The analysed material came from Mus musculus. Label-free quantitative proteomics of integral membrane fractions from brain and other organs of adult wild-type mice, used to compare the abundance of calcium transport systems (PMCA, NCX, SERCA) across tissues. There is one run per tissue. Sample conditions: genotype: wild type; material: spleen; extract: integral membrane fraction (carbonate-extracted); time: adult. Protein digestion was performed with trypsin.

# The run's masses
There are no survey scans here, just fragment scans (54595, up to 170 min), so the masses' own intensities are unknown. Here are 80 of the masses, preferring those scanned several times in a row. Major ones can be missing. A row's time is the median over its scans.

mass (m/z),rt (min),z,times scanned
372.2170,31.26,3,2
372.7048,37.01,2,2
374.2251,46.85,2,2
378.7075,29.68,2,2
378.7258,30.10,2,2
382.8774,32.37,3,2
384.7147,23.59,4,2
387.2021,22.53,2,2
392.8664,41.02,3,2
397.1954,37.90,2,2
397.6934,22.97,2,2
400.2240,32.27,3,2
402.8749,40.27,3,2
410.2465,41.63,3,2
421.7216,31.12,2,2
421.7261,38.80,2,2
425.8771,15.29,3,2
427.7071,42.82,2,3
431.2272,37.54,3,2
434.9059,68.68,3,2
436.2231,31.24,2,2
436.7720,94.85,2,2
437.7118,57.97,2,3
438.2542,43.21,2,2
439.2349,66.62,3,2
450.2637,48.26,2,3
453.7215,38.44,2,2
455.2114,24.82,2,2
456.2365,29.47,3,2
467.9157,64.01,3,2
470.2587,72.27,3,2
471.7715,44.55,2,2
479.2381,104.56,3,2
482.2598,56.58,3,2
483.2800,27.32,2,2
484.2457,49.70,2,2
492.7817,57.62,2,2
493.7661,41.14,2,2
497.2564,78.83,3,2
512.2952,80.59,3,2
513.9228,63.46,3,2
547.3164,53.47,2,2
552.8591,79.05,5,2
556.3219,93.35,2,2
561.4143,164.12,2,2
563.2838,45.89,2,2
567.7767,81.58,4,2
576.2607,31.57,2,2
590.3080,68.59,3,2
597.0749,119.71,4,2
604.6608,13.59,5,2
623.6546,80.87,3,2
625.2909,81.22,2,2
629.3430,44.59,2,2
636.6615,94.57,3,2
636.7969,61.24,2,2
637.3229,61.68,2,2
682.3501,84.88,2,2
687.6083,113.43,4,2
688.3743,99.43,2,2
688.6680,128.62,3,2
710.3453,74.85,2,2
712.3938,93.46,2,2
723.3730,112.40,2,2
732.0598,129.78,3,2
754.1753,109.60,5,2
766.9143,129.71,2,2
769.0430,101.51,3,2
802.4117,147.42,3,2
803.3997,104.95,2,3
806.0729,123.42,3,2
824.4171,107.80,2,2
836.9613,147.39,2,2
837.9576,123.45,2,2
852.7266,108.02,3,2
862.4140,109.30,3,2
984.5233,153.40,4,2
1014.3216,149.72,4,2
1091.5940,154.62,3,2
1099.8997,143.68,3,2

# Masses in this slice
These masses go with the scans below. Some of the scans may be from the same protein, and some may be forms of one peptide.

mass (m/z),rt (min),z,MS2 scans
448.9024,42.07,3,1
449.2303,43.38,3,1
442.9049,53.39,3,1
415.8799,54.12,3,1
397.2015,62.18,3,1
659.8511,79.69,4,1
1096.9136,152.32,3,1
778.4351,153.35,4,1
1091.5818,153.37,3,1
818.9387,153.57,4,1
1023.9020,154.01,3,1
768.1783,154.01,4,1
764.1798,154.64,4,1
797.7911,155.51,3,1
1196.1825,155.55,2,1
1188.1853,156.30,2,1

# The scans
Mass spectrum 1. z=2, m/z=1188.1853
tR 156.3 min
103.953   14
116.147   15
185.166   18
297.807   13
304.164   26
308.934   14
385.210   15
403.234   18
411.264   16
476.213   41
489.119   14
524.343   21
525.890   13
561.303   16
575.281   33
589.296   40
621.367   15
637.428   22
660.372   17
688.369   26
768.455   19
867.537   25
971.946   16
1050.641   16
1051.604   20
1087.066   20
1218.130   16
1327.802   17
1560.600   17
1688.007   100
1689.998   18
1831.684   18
Peptide: VIGDFGVPISILIMVLVDSFIK (prob. 60%)
Identified fragments:
* 185.166 = a2+
* 304.164 = int. FGV
* 385.210 = b4+
* 411.264 = int. PISI
* 524.343 = int. PISIL
* 561.303 = a6+
* 589.296 = b6+
* 637.428 = int. PISILI
* 660.372 = a7+
* 688.369 = b7+
* 1051.604 = y9+
* 1688.007 = y15+

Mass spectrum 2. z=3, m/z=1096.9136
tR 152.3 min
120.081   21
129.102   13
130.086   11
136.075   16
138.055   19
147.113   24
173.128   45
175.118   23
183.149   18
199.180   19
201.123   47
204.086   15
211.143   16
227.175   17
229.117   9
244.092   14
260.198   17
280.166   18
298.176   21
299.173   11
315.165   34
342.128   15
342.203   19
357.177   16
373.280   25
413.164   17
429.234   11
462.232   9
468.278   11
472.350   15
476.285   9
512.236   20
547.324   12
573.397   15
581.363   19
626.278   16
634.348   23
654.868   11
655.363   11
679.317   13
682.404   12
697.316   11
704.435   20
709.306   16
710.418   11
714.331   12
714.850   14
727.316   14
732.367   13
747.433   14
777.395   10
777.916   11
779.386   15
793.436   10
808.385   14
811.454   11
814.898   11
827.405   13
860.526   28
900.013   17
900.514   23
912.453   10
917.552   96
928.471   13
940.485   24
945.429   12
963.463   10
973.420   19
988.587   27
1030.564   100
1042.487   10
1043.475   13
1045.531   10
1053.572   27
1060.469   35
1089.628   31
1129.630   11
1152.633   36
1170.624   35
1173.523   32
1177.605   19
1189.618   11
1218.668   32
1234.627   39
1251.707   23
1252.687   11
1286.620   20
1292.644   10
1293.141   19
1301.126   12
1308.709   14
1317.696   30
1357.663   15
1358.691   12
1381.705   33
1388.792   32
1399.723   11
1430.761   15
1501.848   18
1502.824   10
Peptide: GSGFHLDLLLVVGMGGVAALFGM[+15.9949]PWLSATTVR (prob. 99%)
Identified fragments:
* 120.081 = immonium F
* 175.118 = y1+
* 299.173 = int. GVAA
* 342.203 = int. LDL
* 476.285 = y4+
* 547.324 = y5+
* 634.348 = y6+
* 654.868 = b13++
* 714.331 = b7+
* 747.433 = y7+
* 777.395 = b16++
* 827.405 = b8+
* 940.485 = b9+
* 1030.564 = y9+
* 1053.572 = b10+
* 1152.633 = b11+
* 1170.624 = y11-CH4SO+
* 1177.605 = y10+
* 1234.627 = y11+
* 1251.707 = b12+
* 1308.709 = b13+
* 1317.696 = y12-CH4SO+
* 1381.705 = y12+

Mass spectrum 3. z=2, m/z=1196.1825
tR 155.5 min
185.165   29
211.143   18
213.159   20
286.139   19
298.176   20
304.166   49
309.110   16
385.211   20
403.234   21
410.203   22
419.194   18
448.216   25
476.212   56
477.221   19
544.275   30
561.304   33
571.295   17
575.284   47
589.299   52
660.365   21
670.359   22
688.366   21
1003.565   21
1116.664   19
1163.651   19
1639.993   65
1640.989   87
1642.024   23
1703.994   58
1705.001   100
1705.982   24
Peptide: VIGDFGVPISILIM[+15.9949]VLVDSFIK (prob. 60%)
Identified fragments:
* 185.165 = a2+
* 213.159 = b2+
* 286.139 = int. IGD
* 298.176 = int. PIS
* 304.166 = int. FGV
* 385.211 = b4+
* 419.194 = int. DFGV
* 561.304 = a6+
* 571.295 = b6-H2O+
* 589.299 = b6+
* 670.359 = b7-H2O+
* 688.366 = b7+
* 1116.664 = y10-CH4SO+
* 1163.651 = y10-NH3+
* 1639.993 = y15-CH4SO+
* 1640.989 = y15-CH4SO+ isotope
* 1703.994 = y15+
* 1705.001 = y15+ isotope

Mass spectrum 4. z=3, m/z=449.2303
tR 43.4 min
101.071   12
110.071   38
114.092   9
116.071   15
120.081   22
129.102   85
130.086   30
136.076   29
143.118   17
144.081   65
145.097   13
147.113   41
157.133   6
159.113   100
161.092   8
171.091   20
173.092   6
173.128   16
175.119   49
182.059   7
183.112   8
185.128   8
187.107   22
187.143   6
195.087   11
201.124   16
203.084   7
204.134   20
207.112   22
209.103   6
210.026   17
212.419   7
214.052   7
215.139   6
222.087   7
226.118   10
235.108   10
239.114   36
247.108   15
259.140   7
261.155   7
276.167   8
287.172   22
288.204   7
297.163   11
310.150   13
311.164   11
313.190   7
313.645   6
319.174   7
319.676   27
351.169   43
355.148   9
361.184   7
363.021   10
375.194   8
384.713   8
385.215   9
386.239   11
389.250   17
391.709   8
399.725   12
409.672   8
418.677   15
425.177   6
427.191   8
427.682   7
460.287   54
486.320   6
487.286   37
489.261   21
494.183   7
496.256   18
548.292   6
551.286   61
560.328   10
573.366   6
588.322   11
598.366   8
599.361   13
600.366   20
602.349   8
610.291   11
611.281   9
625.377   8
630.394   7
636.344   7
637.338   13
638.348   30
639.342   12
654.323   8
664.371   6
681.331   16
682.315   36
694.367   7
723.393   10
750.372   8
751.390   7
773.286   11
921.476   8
Peptide: SVTHAN[+0.9840]ALTVM[+15.9949]GK (prob. 98%)
Identified fragments:
* 110.071 = immonium H
* 129.102 = y1-H2O+
* 130.086 = y1-NH3+
* 147.113 = y1+
* 159.113 = a2+
* 187.107 = b2+
* 204.134 = y2+
* 287.172 = y3-CH4SO+
* 310.150 = int. THA
* 351.169 = y3+
* 386.239 = y4-CH4SO+
* 425.177 = int. THAN[+0.9840]
* 487.286 = y5-CH4SO+
* 489.261 = b10-H2O++
* 496.256 = b5+
* 551.286 = y5+
* 611.281 = b6+
* 654.323 = a7+
* 664.371 = y6+
* 682.315 = b7+
* 921.476 = y9+

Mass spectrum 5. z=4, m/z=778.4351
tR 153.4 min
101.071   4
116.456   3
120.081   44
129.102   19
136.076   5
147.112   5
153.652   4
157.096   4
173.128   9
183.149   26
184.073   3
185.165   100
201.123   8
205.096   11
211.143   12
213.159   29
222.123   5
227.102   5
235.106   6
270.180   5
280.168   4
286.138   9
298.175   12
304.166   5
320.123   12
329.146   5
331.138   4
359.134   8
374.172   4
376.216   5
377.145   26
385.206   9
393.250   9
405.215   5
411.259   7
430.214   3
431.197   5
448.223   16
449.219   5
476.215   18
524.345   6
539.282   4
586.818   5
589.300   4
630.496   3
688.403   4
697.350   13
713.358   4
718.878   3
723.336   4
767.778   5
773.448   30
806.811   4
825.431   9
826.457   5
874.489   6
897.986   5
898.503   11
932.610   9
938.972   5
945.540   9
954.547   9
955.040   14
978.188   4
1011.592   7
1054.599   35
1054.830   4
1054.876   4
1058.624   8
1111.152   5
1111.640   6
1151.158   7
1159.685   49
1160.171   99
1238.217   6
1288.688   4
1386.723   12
Peptide: unidentified

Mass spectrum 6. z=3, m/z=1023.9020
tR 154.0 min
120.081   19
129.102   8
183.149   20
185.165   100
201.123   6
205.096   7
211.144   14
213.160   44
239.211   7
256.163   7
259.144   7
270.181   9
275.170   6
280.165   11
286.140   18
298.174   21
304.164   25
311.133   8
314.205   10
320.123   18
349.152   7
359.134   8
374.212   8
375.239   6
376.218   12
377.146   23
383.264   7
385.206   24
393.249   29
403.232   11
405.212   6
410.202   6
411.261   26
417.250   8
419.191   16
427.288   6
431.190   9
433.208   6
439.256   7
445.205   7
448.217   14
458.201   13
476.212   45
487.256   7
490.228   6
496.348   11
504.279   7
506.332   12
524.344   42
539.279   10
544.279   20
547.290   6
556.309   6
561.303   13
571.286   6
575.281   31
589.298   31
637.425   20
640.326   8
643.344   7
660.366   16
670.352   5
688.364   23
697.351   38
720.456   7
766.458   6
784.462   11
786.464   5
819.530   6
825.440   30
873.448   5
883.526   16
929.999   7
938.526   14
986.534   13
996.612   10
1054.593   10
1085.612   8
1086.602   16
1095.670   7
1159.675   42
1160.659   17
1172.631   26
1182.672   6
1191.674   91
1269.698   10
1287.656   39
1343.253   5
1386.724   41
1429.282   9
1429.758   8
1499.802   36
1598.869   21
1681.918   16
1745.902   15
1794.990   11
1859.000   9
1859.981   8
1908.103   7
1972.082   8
Peptide: VIGDFGVPISILIM[+15.9949]VLVDSFIKGTYTQK (prob. 99%)
Identified fragments:
* 120.081 = immonium F
* 129.102 = y1-H2O+
* 183.149 = int. PI-CO
* 185.165 = a2+
* 201.123 = int. IS
* 205.096 = int. FG
* 211.144 = int. PI
* 213.160 = b2+
* 270.181 = b3+
* 275.170 = y2+
* 280.165 = int. PIS-H2O
* 286.140 = int. IGD
* 298.174 = int. PIS
* 304.164 = int. FGV
* 314.205 = int. ISI
* 320.123 = int. GDF
* 374.212 = int. LIM[+15.9949]
* 376.218 = y3+
* 377.146 = int. GDFG
* 385.206 = b4+
* 411.261 = int. PISI
* 419.191 = int. DFGV
* 427.288 = int. ISIL
* 433.208 = int. IGDF
* 524.344 = int. PISIL
* 539.279 = y4+
* 561.303 = a6+
* 571.286 = b6-H2O+
* 589.298 = b6+
* 637.425 = int. PISILI
* 640.326 = y5+
* 660.366 = a7+
* 670.352 = b7-H2O+
* 688.364 = b7+
* 697.351 = y6+
* 825.440 = y7+
* 873.448 = y15++
* 929.999 = y16++
* 938.526 = y8+
* 986.534 = y17++
* 1085.612 = y9+
* 1086.602 = y19++
* 1159.675 = y21-CH4SO++
* 1172.631 = y10+
* 1182.672 = y21-H2O++
* 1191.674 = y21++
* 1269.698 = y23++
* 1287.656 = y11+
* 1343.253 = y24++
* 1386.724 = y12+
* 1429.282 = y26++
* 1499.802 = y13+
* 1598.869 = y14+
* 1681.918 = y15-CH4SO+
* 1745.902 = y15+
* 1794.990 = y16-CH4SO+
* 1859.000 = y16+
* 1972.082 = y17+

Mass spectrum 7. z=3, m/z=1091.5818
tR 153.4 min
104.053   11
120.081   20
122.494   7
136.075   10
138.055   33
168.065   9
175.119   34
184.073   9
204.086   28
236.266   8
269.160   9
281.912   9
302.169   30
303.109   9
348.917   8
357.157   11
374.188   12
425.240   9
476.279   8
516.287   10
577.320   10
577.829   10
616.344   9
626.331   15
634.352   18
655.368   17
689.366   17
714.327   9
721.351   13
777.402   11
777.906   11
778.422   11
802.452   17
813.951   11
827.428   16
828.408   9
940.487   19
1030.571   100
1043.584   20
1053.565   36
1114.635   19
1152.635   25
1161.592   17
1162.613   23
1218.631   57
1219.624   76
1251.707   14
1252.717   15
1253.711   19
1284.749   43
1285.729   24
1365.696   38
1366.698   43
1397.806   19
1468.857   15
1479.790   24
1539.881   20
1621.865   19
Against scan 2, this peptide measures about 16.00 Da lighter. Shared peaks include that scan's b10+, b11+, b12+, b16++, y1+, y4+, y6+ and y9+. Moved by the same mass: scan 2's y10+ to 1161.592, y11+ to 1218.631, y12+ to 1365.696.
Peptide: GSGFHLDLLLVVGMGGVAALFGMPWLSATTVR (prob. 90%)
Identified fragments:
* 104.053 = immonium M
* 120.081 = immonium F
* 175.119 = y1+
* 184.073 = b3-H2O+
* 302.169 = int. TTV
* 476.279 = y4+
* 616.344 = y6-H2O+
* 634.352 = y6+
* 714.327 = b7+
* 777.402 = b16++
* 777.906 = b16++ isotope
* 940.487 = b9+
* 1030.571 = y9+
* 1053.565 = b10+
* 1152.635 = b11+
* 1161.592 = y10+
* 1218.631 = y11+
* 1219.624 = y11+ isotope
* 1251.707 = b12+
* 1252.717 = b12+ isotope
* 1253.711 = b12+ 2nd isotope
* 1365.696 = y12+
* 1366.698 = y12+ isotope

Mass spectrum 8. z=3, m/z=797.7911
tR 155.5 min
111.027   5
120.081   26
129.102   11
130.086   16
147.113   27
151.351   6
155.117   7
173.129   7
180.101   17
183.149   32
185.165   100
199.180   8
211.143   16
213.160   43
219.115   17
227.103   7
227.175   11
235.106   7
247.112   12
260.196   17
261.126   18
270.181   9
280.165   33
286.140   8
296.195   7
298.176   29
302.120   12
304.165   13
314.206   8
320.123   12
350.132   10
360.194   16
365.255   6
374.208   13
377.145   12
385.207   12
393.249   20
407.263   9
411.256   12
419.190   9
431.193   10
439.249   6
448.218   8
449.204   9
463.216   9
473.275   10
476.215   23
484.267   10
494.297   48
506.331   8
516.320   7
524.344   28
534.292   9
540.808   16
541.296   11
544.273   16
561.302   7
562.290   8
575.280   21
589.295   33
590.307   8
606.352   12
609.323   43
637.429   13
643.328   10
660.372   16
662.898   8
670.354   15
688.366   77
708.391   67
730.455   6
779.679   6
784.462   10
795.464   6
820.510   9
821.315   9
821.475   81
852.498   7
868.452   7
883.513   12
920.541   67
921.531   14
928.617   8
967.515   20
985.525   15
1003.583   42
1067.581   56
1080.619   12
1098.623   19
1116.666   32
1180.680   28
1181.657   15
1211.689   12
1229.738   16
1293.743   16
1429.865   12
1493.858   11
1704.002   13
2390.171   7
Compared with scan 6, this peptide measures about 678.33 Da lighter. Recurring here: that scan's b2+, b3+, b4+, b6+ and b7+. Shifted by that mass: scan 6's y7+ to 147.113 (y1+ here), y8+ to 260.196 (y2+ here), y10+ to 494.297 (y4+ here), y11+ to 609.323 (y5+ here), y12+ to 708.391 (y6+ here).
Peptide: VIGDFGVPISILIM[+15.9949]VLVDSFIK (prob. 99%)
Identified fragments:
* 120.081 = immonium F
* 129.102 = y1-H2O+
* 130.086 = y1-NH3+
* 147.113 = y1+
* 183.149 = int. PI-CO
* 185.165 = a2+
* 199.180 = int. IL-CO
* 211.143 = int. PI
* 213.160 = b2+
* 219.115 = int. M[+15.9949]V-CO
* 227.175 = int. IL
* 235.106 = int. SF
* 247.112 = int. M[+15.9949]V
* 260.196 = y2+
* 261.126 = int. IM[+15.9949]
* 270.181 = b3+
* 280.165 = int. PIS-H2O
* 286.140 = int. IGD
* 296.195 = int. ISI-H2O
* 298.176 = int. PIS
* 304.165 = int. FGV
* 314.206 = int. ISI
* 320.123 = int. GDF
* 350.132 = int. DSF
* 360.194 = int. IM[+15.9949]V
* 374.208 = int. LIM[+15.9949]
* 377.145 = int. GDFG
* 385.207 = b4+
* 407.263 = y3+
* 411.256 = int. PISI
* 419.190 = int. DFGV
* 449.204 = int. VDSF
* 463.216 = int. DSFI
* 473.275 = int. LIM[+15.9949]V
* 494.297 = y4+
* 524.344 = int. PISIL
* 534.292 = y9++
* 561.302 = a6+
* 589.295 = b6+
* 609.323 = y5+
* 637.429 = int. PISILI
* 660.372 = a7+
* 670.354 = b7-H2O+
* 688.366 = b7+
* 708.391 = y6+
* 795.464 = y14-NH3++
* 821.475 = y7+
* 852.498 = y15++
* 920.541 = y8+
* 921.531 = y17-H2O++
* 967.515 = b10-H2O+
* 985.525 = b10+
* 1003.583 = y9-CH4SO+
* 1067.581 = y9+
* 1080.619 = b11-H2O+
* 1098.623 = b11+
* 1116.666 = y10-CH4SO+
* 1180.680 = y10+
* 1211.689 = b12+
* 1293.743 = y11+
* 1429.865 = y13-CH4SO+
* 1493.858 = y13+
* 1704.002 = y15+

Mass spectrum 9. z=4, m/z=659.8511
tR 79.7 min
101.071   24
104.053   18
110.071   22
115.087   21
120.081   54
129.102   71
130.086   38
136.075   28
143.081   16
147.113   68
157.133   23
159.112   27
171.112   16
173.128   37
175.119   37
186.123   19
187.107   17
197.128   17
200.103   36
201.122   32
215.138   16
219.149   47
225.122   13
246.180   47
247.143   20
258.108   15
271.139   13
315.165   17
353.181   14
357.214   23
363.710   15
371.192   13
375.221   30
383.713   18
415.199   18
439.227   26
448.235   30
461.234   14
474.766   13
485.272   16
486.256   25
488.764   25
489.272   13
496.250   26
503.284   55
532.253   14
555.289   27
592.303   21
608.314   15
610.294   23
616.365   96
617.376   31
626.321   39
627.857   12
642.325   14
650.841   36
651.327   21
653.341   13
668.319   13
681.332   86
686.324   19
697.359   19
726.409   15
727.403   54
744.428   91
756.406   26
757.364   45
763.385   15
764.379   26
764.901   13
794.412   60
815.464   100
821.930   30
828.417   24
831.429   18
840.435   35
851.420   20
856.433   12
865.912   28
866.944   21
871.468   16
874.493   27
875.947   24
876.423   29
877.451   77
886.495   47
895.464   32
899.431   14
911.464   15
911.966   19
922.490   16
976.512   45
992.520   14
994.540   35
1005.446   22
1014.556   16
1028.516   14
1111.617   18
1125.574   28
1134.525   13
Relative to scan 4, the neutral mass is about 1290.71 Da heavier. Shared peaks include scan 4's b2+, b5+ and y1+.
Peptide: SVTHANALTVMGKASGPGAAAQIQEVK (prob. 99%)
Identified fragments:
* 101.071 = immonium Q
* 104.053 = immonium M
* 110.071 = immonium H
* 115.087 = int. AA-CO
* 129.102 = y1-H2O+
* 130.086 = y1-NH3+
* 143.081 = int. AA
* 147.113 = y1+
* 159.112 = a2+
* 173.128 = int. VT-CO
* 186.123 = int. GK
* 187.107 = b2+
* 197.128 = int. LT-H2O
* 200.103 = int. AQ
* 201.122 = int. VT
* 215.138 = int. LT
* 246.180 = y2+
* 258.108 = int. QE
* 271.139 = int. AAQ
* 353.181 = int. IQE-H2O
* 357.214 = y3-H2O+
* 363.710 = y6-H2O++
* 371.192 = int. IQE
* 375.221 = y3+
* 439.227 = b9-H2O++
* 448.235 = b9++
* 485.272 = y4-H2O+
* 486.256 = y4-NH3+
* 488.764 = b10-H2O++
* 496.250 = b5+
* 503.284 = y4+
* 610.294 = b6+
* 616.365 = y5+
* 681.332 = b7+
* 726.409 = y6-H2O+
* 727.403 = y6-NH3+
* 744.428 = y6+
* 756.406 = y16++
* 763.385 = b16++
* 794.412 = b8+
* 815.464 = y7+
* 821.930 = y17++
* 831.429 = b18-H2O++
* 840.435 = b18++
* 866.944 = b19-H2O++
* 871.468 = y18++
* 875.947 = b19++
* 877.451 = b9-H2O+
* 886.495 = y8+
* 895.464 = b9+
* 911.464 = b20++
* 911.966 = b20++ isotope
* 976.512 = b10-H2O+
* 994.540 = b10+
* 1014.556 = y10+
* 1111.617 = y11+
* 1125.574 = b11+

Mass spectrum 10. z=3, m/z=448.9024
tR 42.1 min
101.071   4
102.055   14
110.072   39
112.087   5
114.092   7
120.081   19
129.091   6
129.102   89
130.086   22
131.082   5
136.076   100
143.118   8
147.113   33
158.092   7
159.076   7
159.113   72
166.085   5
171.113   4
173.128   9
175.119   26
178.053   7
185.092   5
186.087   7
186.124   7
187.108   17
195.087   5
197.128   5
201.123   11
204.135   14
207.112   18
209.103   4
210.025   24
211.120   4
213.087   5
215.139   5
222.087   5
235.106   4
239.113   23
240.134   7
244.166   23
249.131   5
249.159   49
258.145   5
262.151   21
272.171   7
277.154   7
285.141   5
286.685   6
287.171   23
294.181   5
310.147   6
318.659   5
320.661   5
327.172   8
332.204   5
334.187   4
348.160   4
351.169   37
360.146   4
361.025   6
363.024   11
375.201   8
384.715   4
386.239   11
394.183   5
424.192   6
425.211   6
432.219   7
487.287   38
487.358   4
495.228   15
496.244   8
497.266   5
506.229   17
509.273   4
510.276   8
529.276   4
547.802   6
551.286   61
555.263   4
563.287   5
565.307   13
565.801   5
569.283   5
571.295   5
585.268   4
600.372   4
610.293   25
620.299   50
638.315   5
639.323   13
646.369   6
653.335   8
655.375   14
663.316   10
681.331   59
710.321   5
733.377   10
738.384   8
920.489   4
Against scan 4, this peptide measures about 0.98 Da lighter. Recurring here: scan 4's b2+, y1+, y2+, y3+ and y5+. Moved by the same mass: scan 4's b6+ to 610.293, b7+ to 681.331, y9+ to 920.489.
Peptide: SVTHANALTVM[+15.9949]GK (prob. 99%)
Identified fragments:
* 110.072 = immonium H
* 129.102 = y1-H2O+
* 130.086 = y1-NH3+
* 147.113 = y1+
* 159.113 = a2+
* 186.124 = y2-H2O+
* 187.108 = b2+
* 204.135 = y2+
* 287.171 = y3-CH4SO+
* 348.160 = int. TVM[+15.9949]
* 351.169 = y3+
* 386.239 = y4-CH4SO+
* 394.183 = int. HANA
* 424.192 = int. THAN
* 425.211 = b4+
* 487.287 = y5-CH4SO+
* 529.276 = y10++
* 551.286 = y5+
* 600.372 = y6-CH4SO+
* 610.293 = b6+
* 653.335 = a7+
* 663.316 = b7-H2O+
* 681.331 = b7+
* 920.489 = y9+

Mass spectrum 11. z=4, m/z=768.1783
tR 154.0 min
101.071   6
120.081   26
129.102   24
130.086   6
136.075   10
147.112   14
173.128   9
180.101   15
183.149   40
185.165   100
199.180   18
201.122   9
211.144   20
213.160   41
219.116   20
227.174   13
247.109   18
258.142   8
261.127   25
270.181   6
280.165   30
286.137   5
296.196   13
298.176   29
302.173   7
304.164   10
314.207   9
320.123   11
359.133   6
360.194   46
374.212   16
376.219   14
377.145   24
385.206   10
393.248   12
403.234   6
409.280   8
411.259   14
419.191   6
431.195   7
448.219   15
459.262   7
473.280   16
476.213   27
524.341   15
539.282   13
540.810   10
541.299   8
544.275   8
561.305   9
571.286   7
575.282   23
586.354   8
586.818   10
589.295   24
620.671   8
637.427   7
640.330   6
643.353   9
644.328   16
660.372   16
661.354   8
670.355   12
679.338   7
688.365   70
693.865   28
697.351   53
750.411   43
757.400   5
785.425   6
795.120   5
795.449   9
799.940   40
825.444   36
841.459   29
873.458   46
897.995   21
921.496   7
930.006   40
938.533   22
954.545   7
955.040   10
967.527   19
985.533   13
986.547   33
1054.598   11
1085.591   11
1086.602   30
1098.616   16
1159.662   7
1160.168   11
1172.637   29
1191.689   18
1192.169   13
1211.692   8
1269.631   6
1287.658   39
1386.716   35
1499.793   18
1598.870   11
The same neutral mass as scan 6, at another charge and at about the same time. Shared peaks include that scan's y11+, y12+, y13+, y14+, y15++, y16++, y17++ and y19++.
Peptide: VIGDFGVPISILIM[+15.9949]VLVDSFIKGTYTQK (prob. 99%)
Identified fragments:
* 101.071 = immonium Q
* 120.081 = immonium F
* 129.102 = y1-H2O+
* 130.086 = y1-NH3+
* 136.075 = immonium Y
* 147.112 = y1+
* 173.128 = int. IS-CO
* 180.101 = y3-NH3++
* 183.149 = int. PI-CO
* 185.165 = a2+
* 199.180 = int. IL-CO
* 201.122 = int. IS
* 211.144 = int. PI
* 213.160 = b2+
* 219.116 = int. M[+15.9949]V-CO
* 227.174 = int. IL
* 247.109 = int. M[+15.9949]V
* 258.142 = y2-NH3+
* 261.127 = int. IM[+15.9949]
* 270.181 = b3+
* 280.165 = int. PIS-H2O
* 286.137 = int. IGD
* 296.196 = int. ISI-H2O
* 298.176 = int. PIS
* 304.164 = int. FGV
* 314.207 = int. ISI
* 320.123 = int. GDF
* 360.194 = int. IM[+15.9949]V
* 374.212 = int. LIM[+15.9949]
* 376.219 = y3+
* 377.145 = int. GDFG
* 385.206 = b4+
* 411.259 = int. PISI
* 419.191 = int. DFGV
* 459.262 = int. M[+15.9949]VLV
* 473.280 = int. LIM[+15.9949]V
* 524.341 = int. PISIL
* 539.282 = y4+
* 561.305 = a6+
* 571.286 = b6-H2O+
* 586.818 = y10++
* 589.295 = b6+
* 637.427 = int. PISILI
* 640.330 = y5+
* 644.328 = y11++
* 660.372 = a7+
* 670.355 = b7-H2O+
* 679.338 = y6-H2O+
* 688.365 = b7+
* 693.865 = y12++
* 697.351 = y6+
* 750.411 = y13++
* 785.425 = b8+
* 799.940 = y14++
* 825.444 = y7+
* 841.459 = y15-CH4SO++
* 873.458 = y15++
* 921.496 = y8-NH3+
* 930.006 = y16++
* 938.533 = y8+
* 954.545 = y17-CH4SO++
* 955.040 = y17-CH4SO++ isotope
* 967.527 = b10-H2O+
* 985.533 = b10+
* 986.547 = y17++
* 1054.598 = y19-CH4SO++
* 1085.591 = y9+
* 1086.602 = y19++
* 1098.616 = b11+
* 1172.637 = y10+
* 1211.692 = b12+
* 1269.631 = y11-H2O+
* 1287.658 = y11+
* 1386.716 = y12+
* 1499.793 = y13+
* 1598.870 = y14+

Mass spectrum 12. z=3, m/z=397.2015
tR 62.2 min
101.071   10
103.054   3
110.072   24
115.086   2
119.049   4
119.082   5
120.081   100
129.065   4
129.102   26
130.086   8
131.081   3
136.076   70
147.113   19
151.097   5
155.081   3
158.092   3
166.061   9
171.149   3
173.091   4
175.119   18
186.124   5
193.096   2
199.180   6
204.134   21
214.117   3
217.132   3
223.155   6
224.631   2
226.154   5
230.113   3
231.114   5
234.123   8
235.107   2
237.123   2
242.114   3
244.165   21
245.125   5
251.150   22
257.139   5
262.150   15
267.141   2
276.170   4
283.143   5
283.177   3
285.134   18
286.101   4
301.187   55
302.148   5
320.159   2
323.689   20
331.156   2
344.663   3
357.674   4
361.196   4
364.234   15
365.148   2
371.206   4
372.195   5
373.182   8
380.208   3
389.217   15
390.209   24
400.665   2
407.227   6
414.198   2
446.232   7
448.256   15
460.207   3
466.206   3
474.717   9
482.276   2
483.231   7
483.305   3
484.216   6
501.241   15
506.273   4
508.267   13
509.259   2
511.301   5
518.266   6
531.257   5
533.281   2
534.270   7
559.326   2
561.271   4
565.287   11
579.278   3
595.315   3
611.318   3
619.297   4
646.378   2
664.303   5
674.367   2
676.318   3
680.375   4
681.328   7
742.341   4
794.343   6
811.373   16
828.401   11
Peptide: FKN[+0.9840]STYFPGK (prob. 90%)
Identified fragments:
* 120.081 = immonium F
* 129.102 = y1-H2O+
* 130.086 = y1-NH3+
* 136.076 = immonium Y
* 147.113 = y1+
* 151.097 = y3++
* 186.124 = y2-H2O+
* 204.134 = y2+
* 224.631 = y4++
* 276.170 = b2+
* 283.177 = y3-H2O+
* 301.187 = y3+
* 302.148 = int. FPG
* 448.256 = y4+
* 561.271 = b5-H2O+
* 579.278 = b5+
* 611.318 = y5+
* 742.341 = b6+

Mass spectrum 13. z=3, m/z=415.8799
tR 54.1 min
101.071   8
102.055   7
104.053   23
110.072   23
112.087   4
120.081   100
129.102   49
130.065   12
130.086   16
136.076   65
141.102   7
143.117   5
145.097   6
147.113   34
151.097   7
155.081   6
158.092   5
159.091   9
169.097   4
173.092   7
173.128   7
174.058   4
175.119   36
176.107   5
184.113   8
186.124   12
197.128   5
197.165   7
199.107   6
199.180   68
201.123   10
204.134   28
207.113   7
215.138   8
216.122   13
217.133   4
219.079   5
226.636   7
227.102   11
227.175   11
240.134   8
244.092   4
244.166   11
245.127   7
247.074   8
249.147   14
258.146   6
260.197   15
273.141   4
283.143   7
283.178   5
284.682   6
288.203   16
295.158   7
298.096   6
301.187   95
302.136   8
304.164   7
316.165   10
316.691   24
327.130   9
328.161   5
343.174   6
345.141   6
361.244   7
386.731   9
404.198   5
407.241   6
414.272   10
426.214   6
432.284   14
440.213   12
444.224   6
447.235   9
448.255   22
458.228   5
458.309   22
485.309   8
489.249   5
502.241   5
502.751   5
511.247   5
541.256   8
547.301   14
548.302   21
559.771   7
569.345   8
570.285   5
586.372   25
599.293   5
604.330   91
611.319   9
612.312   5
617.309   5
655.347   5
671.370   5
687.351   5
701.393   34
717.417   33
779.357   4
Peptide: FK[+57.0215]NSTYFPGK (prob. 45%); or [+57.0215]-FKNSTYFPGK (prob. 30%)
The site of the modification is ambiguous.
Identified fragments (top candidate):
* 120.081 = immonium F
* 129.102 = y1-H2O+
* 130.086 = y1-NH3+
* 136.076 = immonium Y
* 147.113 = y1+
* 151.097 = y3++
* 158.092 = b2-H2O++
* 186.124 = y2-H2O+
* 204.134 = y2+
* 283.178 = y3-H2O+
* 301.187 = y3+
* 316.165 = b2-NH3+
* 447.235 = b3+
* 448.255 = y4+
* 541.256 = b9-H2O++
* 611.319 = y5+
* 617.309 = b5-H2O+

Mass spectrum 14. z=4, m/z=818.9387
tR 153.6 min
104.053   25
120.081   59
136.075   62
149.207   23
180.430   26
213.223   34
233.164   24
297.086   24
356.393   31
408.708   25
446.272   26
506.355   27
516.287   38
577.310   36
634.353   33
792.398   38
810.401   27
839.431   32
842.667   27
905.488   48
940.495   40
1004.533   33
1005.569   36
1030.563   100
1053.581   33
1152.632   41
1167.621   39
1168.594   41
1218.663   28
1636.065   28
The same neutral mass as scan 7, in a different charge state and at about the same time. Shared peaks include that scan's b9+, b10+, b11+, y6+ and y9+.
Peptide: GSGFHLDLLLVVGMGGVAALFGMPWLSATTVR (prob. 60%)
Identified fragments:
* 104.053 = immonium M
* 120.081 = immonium F
* 634.353 = y6+
* 940.495 = b9+
* 1030.563 = y9+
* 1053.581 = b10+
* 1152.632 = b11+

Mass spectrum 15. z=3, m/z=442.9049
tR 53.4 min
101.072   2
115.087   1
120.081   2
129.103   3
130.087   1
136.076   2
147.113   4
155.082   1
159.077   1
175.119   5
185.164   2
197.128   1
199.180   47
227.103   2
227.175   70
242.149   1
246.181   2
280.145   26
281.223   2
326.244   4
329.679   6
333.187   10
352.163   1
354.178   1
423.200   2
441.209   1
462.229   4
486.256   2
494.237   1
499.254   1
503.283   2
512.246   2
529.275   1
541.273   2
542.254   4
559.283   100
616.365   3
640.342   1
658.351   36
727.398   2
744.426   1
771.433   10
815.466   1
Compared with scan 9, the neutral mass is about 1309.68 Da lighter. The peaks in common include scan 9's y1+, y2+, y4+, y5+, y6+ and y7+.
Peptide: ASGPGAAAQIQEVK (prob. 90%)
Identified fragments:
* 101.072 = immonium Q
* 129.103 = y1-H2O+
* 130.087 = y1-NH3+
* 147.113 = y1+
* 159.077 = b2+
* 246.181 = y2+
* 352.163 = b5-H2O+
* 423.200 = b6-H2O+
* 441.209 = b6+
* 486.256 = y4-NH3+
* 494.237 = b7-H2O+
* 503.283 = y4+
* 512.246 = b7+
* 616.365 = y5+
* 727.398 = y6-NH3+
* 744.426 = y6+
* 815.466 = y7+

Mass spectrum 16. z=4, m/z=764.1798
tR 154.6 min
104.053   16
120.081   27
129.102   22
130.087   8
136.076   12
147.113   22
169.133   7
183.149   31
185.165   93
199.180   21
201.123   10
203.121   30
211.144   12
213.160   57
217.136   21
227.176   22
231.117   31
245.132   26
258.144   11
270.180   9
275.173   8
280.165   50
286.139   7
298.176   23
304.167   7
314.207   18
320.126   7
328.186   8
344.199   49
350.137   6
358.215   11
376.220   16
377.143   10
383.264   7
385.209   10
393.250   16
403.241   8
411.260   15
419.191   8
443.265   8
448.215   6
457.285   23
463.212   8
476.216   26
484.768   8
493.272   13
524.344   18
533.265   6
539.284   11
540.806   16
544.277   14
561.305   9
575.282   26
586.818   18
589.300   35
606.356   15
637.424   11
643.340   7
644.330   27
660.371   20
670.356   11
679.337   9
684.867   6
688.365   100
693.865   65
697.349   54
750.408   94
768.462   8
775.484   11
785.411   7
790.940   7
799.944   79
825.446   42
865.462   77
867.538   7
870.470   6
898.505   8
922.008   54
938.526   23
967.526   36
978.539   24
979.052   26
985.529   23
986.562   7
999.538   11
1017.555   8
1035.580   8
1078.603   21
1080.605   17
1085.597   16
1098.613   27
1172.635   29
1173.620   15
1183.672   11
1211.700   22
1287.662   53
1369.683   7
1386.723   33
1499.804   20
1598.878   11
Relative to scan 11, this peptide measures about 15.99 Da lighter. Shared peaks include that scan's y11+, y11++, y12+, y12++, y13+, y13++, y14+ and y14++. Shifted by that mass, divided by the ion's charge: that scan's y15++ to 865.462, y16++ to 922.008, y17++ to 978.539, y19++ to 1078.603.
Peptide: VIGDFGVPISILIMVLVDSFIKGTYTQK (prob. 99%)
Identified fragments:
* 104.053 = immonium M
* 120.081 = immonium F
* 129.102 = y1-H2O+
* 130.087 = y1-NH3+
* 136.076 = immonium Y
* 147.113 = y1+
* 183.149 = int. PI-CO
* 185.165 = a2+
* 199.180 = int. IL-CO
* 201.123 = int. IS
* 203.121 = int. MV-CO
* 211.144 = int. PI
* 213.160 = b2+
* 217.136 = int. IM-CO
* 227.176 = int. IL
* 231.117 = int. MV
* 245.132 = int. IM
* 258.144 = y2-NH3+
* 270.180 = b3+
* 275.173 = y2+
* 280.165 = int. PIS-H2O
* 286.139 = int. IGD
* 298.176 = int. PIS
* 304.167 = int. FGV
* 314.207 = int. ISI
* 320.126 = int. GDF
* 328.186 = int. LVD
* 344.199 = int. IMV
* 350.137 = int. DSF
* 358.215 = y3-H2O+
* 376.220 = y3+
* 377.143 = int. GDFG
* 385.209 = b4+
* 411.260 = int. PISI
* 419.191 = int. DFGV
* 443.265 = int. MVLV
* 457.285 = int. LIMV
* 524.344 = int. PISIL
* 539.284 = y4+
* 561.305 = a6+
* 586.818 = y10++
* 589.300 = b6+
* 637.424 = int. PISILI
* 644.330 = y11++
* 660.371 = a7+
* 670.356 = b7-H2O+
* 679.337 = y6-H2O+
* 684.867 = y12-H2O++
* 688.365 = b7+
* 693.865 = y12++
* 697.349 = y6+
* 750.408 = y13++
* 785.411 = b8+
* 790.940 = y14-H2O++
* 799.944 = y14++
* 825.446 = y7+
* 865.462 = y15++
* 898.505 = b9+
* 922.008 = y16++
* 938.526 = y8+
* 967.526 = b10-H2O+
* 978.539 = y17++
* 985.529 = b10+
* 1078.603 = y19++
* 1080.605 = b11-H2O+
* 1085.597 = y9+
* 1098.613 = b11+
* 1172.635 = y10+
* 1183.672 = y21++
* 1211.700 = b12+
* 1287.662 = y11+
* 1369.683 = y12-NH3+
* 1386.723 = y12+
* 1499.804 = y13+
* 1598.878 = y14+

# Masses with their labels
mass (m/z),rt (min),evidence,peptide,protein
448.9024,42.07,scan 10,SVTHANALTVM[+15.9949]GK,Slc4a1
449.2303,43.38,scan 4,SVTHAN[+0.9840]ALTVM[+15.9949]GK,Slc4a1
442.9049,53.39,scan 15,ASGPGAAAQIQEVK,Slc4a1
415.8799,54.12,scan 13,FK[+57.0215]NSTYFPGK (only a guess),"Slc4a1, if the peptide is right"
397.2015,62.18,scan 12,FKN[+0.9840]STYFPGK,Slc4a1
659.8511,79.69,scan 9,SVTHANALTVMGKASGPGAAAQIQEVK,Slc4a1
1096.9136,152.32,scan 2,GSGFHLDLLLVVGMGGVAALFGM[+15.9949]PWLSATTVR,Slc4a1
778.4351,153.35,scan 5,unknown,-
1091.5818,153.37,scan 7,GSGFHLDLLLVVGMGGVAALFGMPWLSATTVR,Slc4a1
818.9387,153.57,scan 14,GSGFHLDLLLVVGMGGVAALFGMPWLSATTVR (uncertain),"Slc4a1, if the peptide is right"
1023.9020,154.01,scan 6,VIGDFGVPISILIM[+15.9949]VLVDSFIKGTYTQK,Slc4a1
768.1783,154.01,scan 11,VIGDFGVPISILIM[+15.9949]VLVDSFIKGTYTQK,Slc4a1
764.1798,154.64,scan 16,VIGDFGVPISILIMVLVDSFIKGTYTQK,Slc4a1
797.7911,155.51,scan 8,VIGDFGVPISILIM[+15.9949]VLVDSFIK,Slc4a1
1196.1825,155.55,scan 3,VIGDFGVPISILIM[+15.9949]VLVDSFIK (uncertain),"Slc4a1, if the peptide is right"
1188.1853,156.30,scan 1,VIGDFGVPISILIMVLVDSFIK (uncertain),"Slc4a1, if the peptide is right"

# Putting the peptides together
- Scans 2, 4, 6, 7, 8, 9, 10, 11, 12, 15 and 16: 7 peptides of Band 3 anion transport protein (Slc4a1, P04919). These scans cover residues 609-618, 622-649 and 717-775 of its 929 residues. Scans 1, 3, 13 and 14 may belong here too.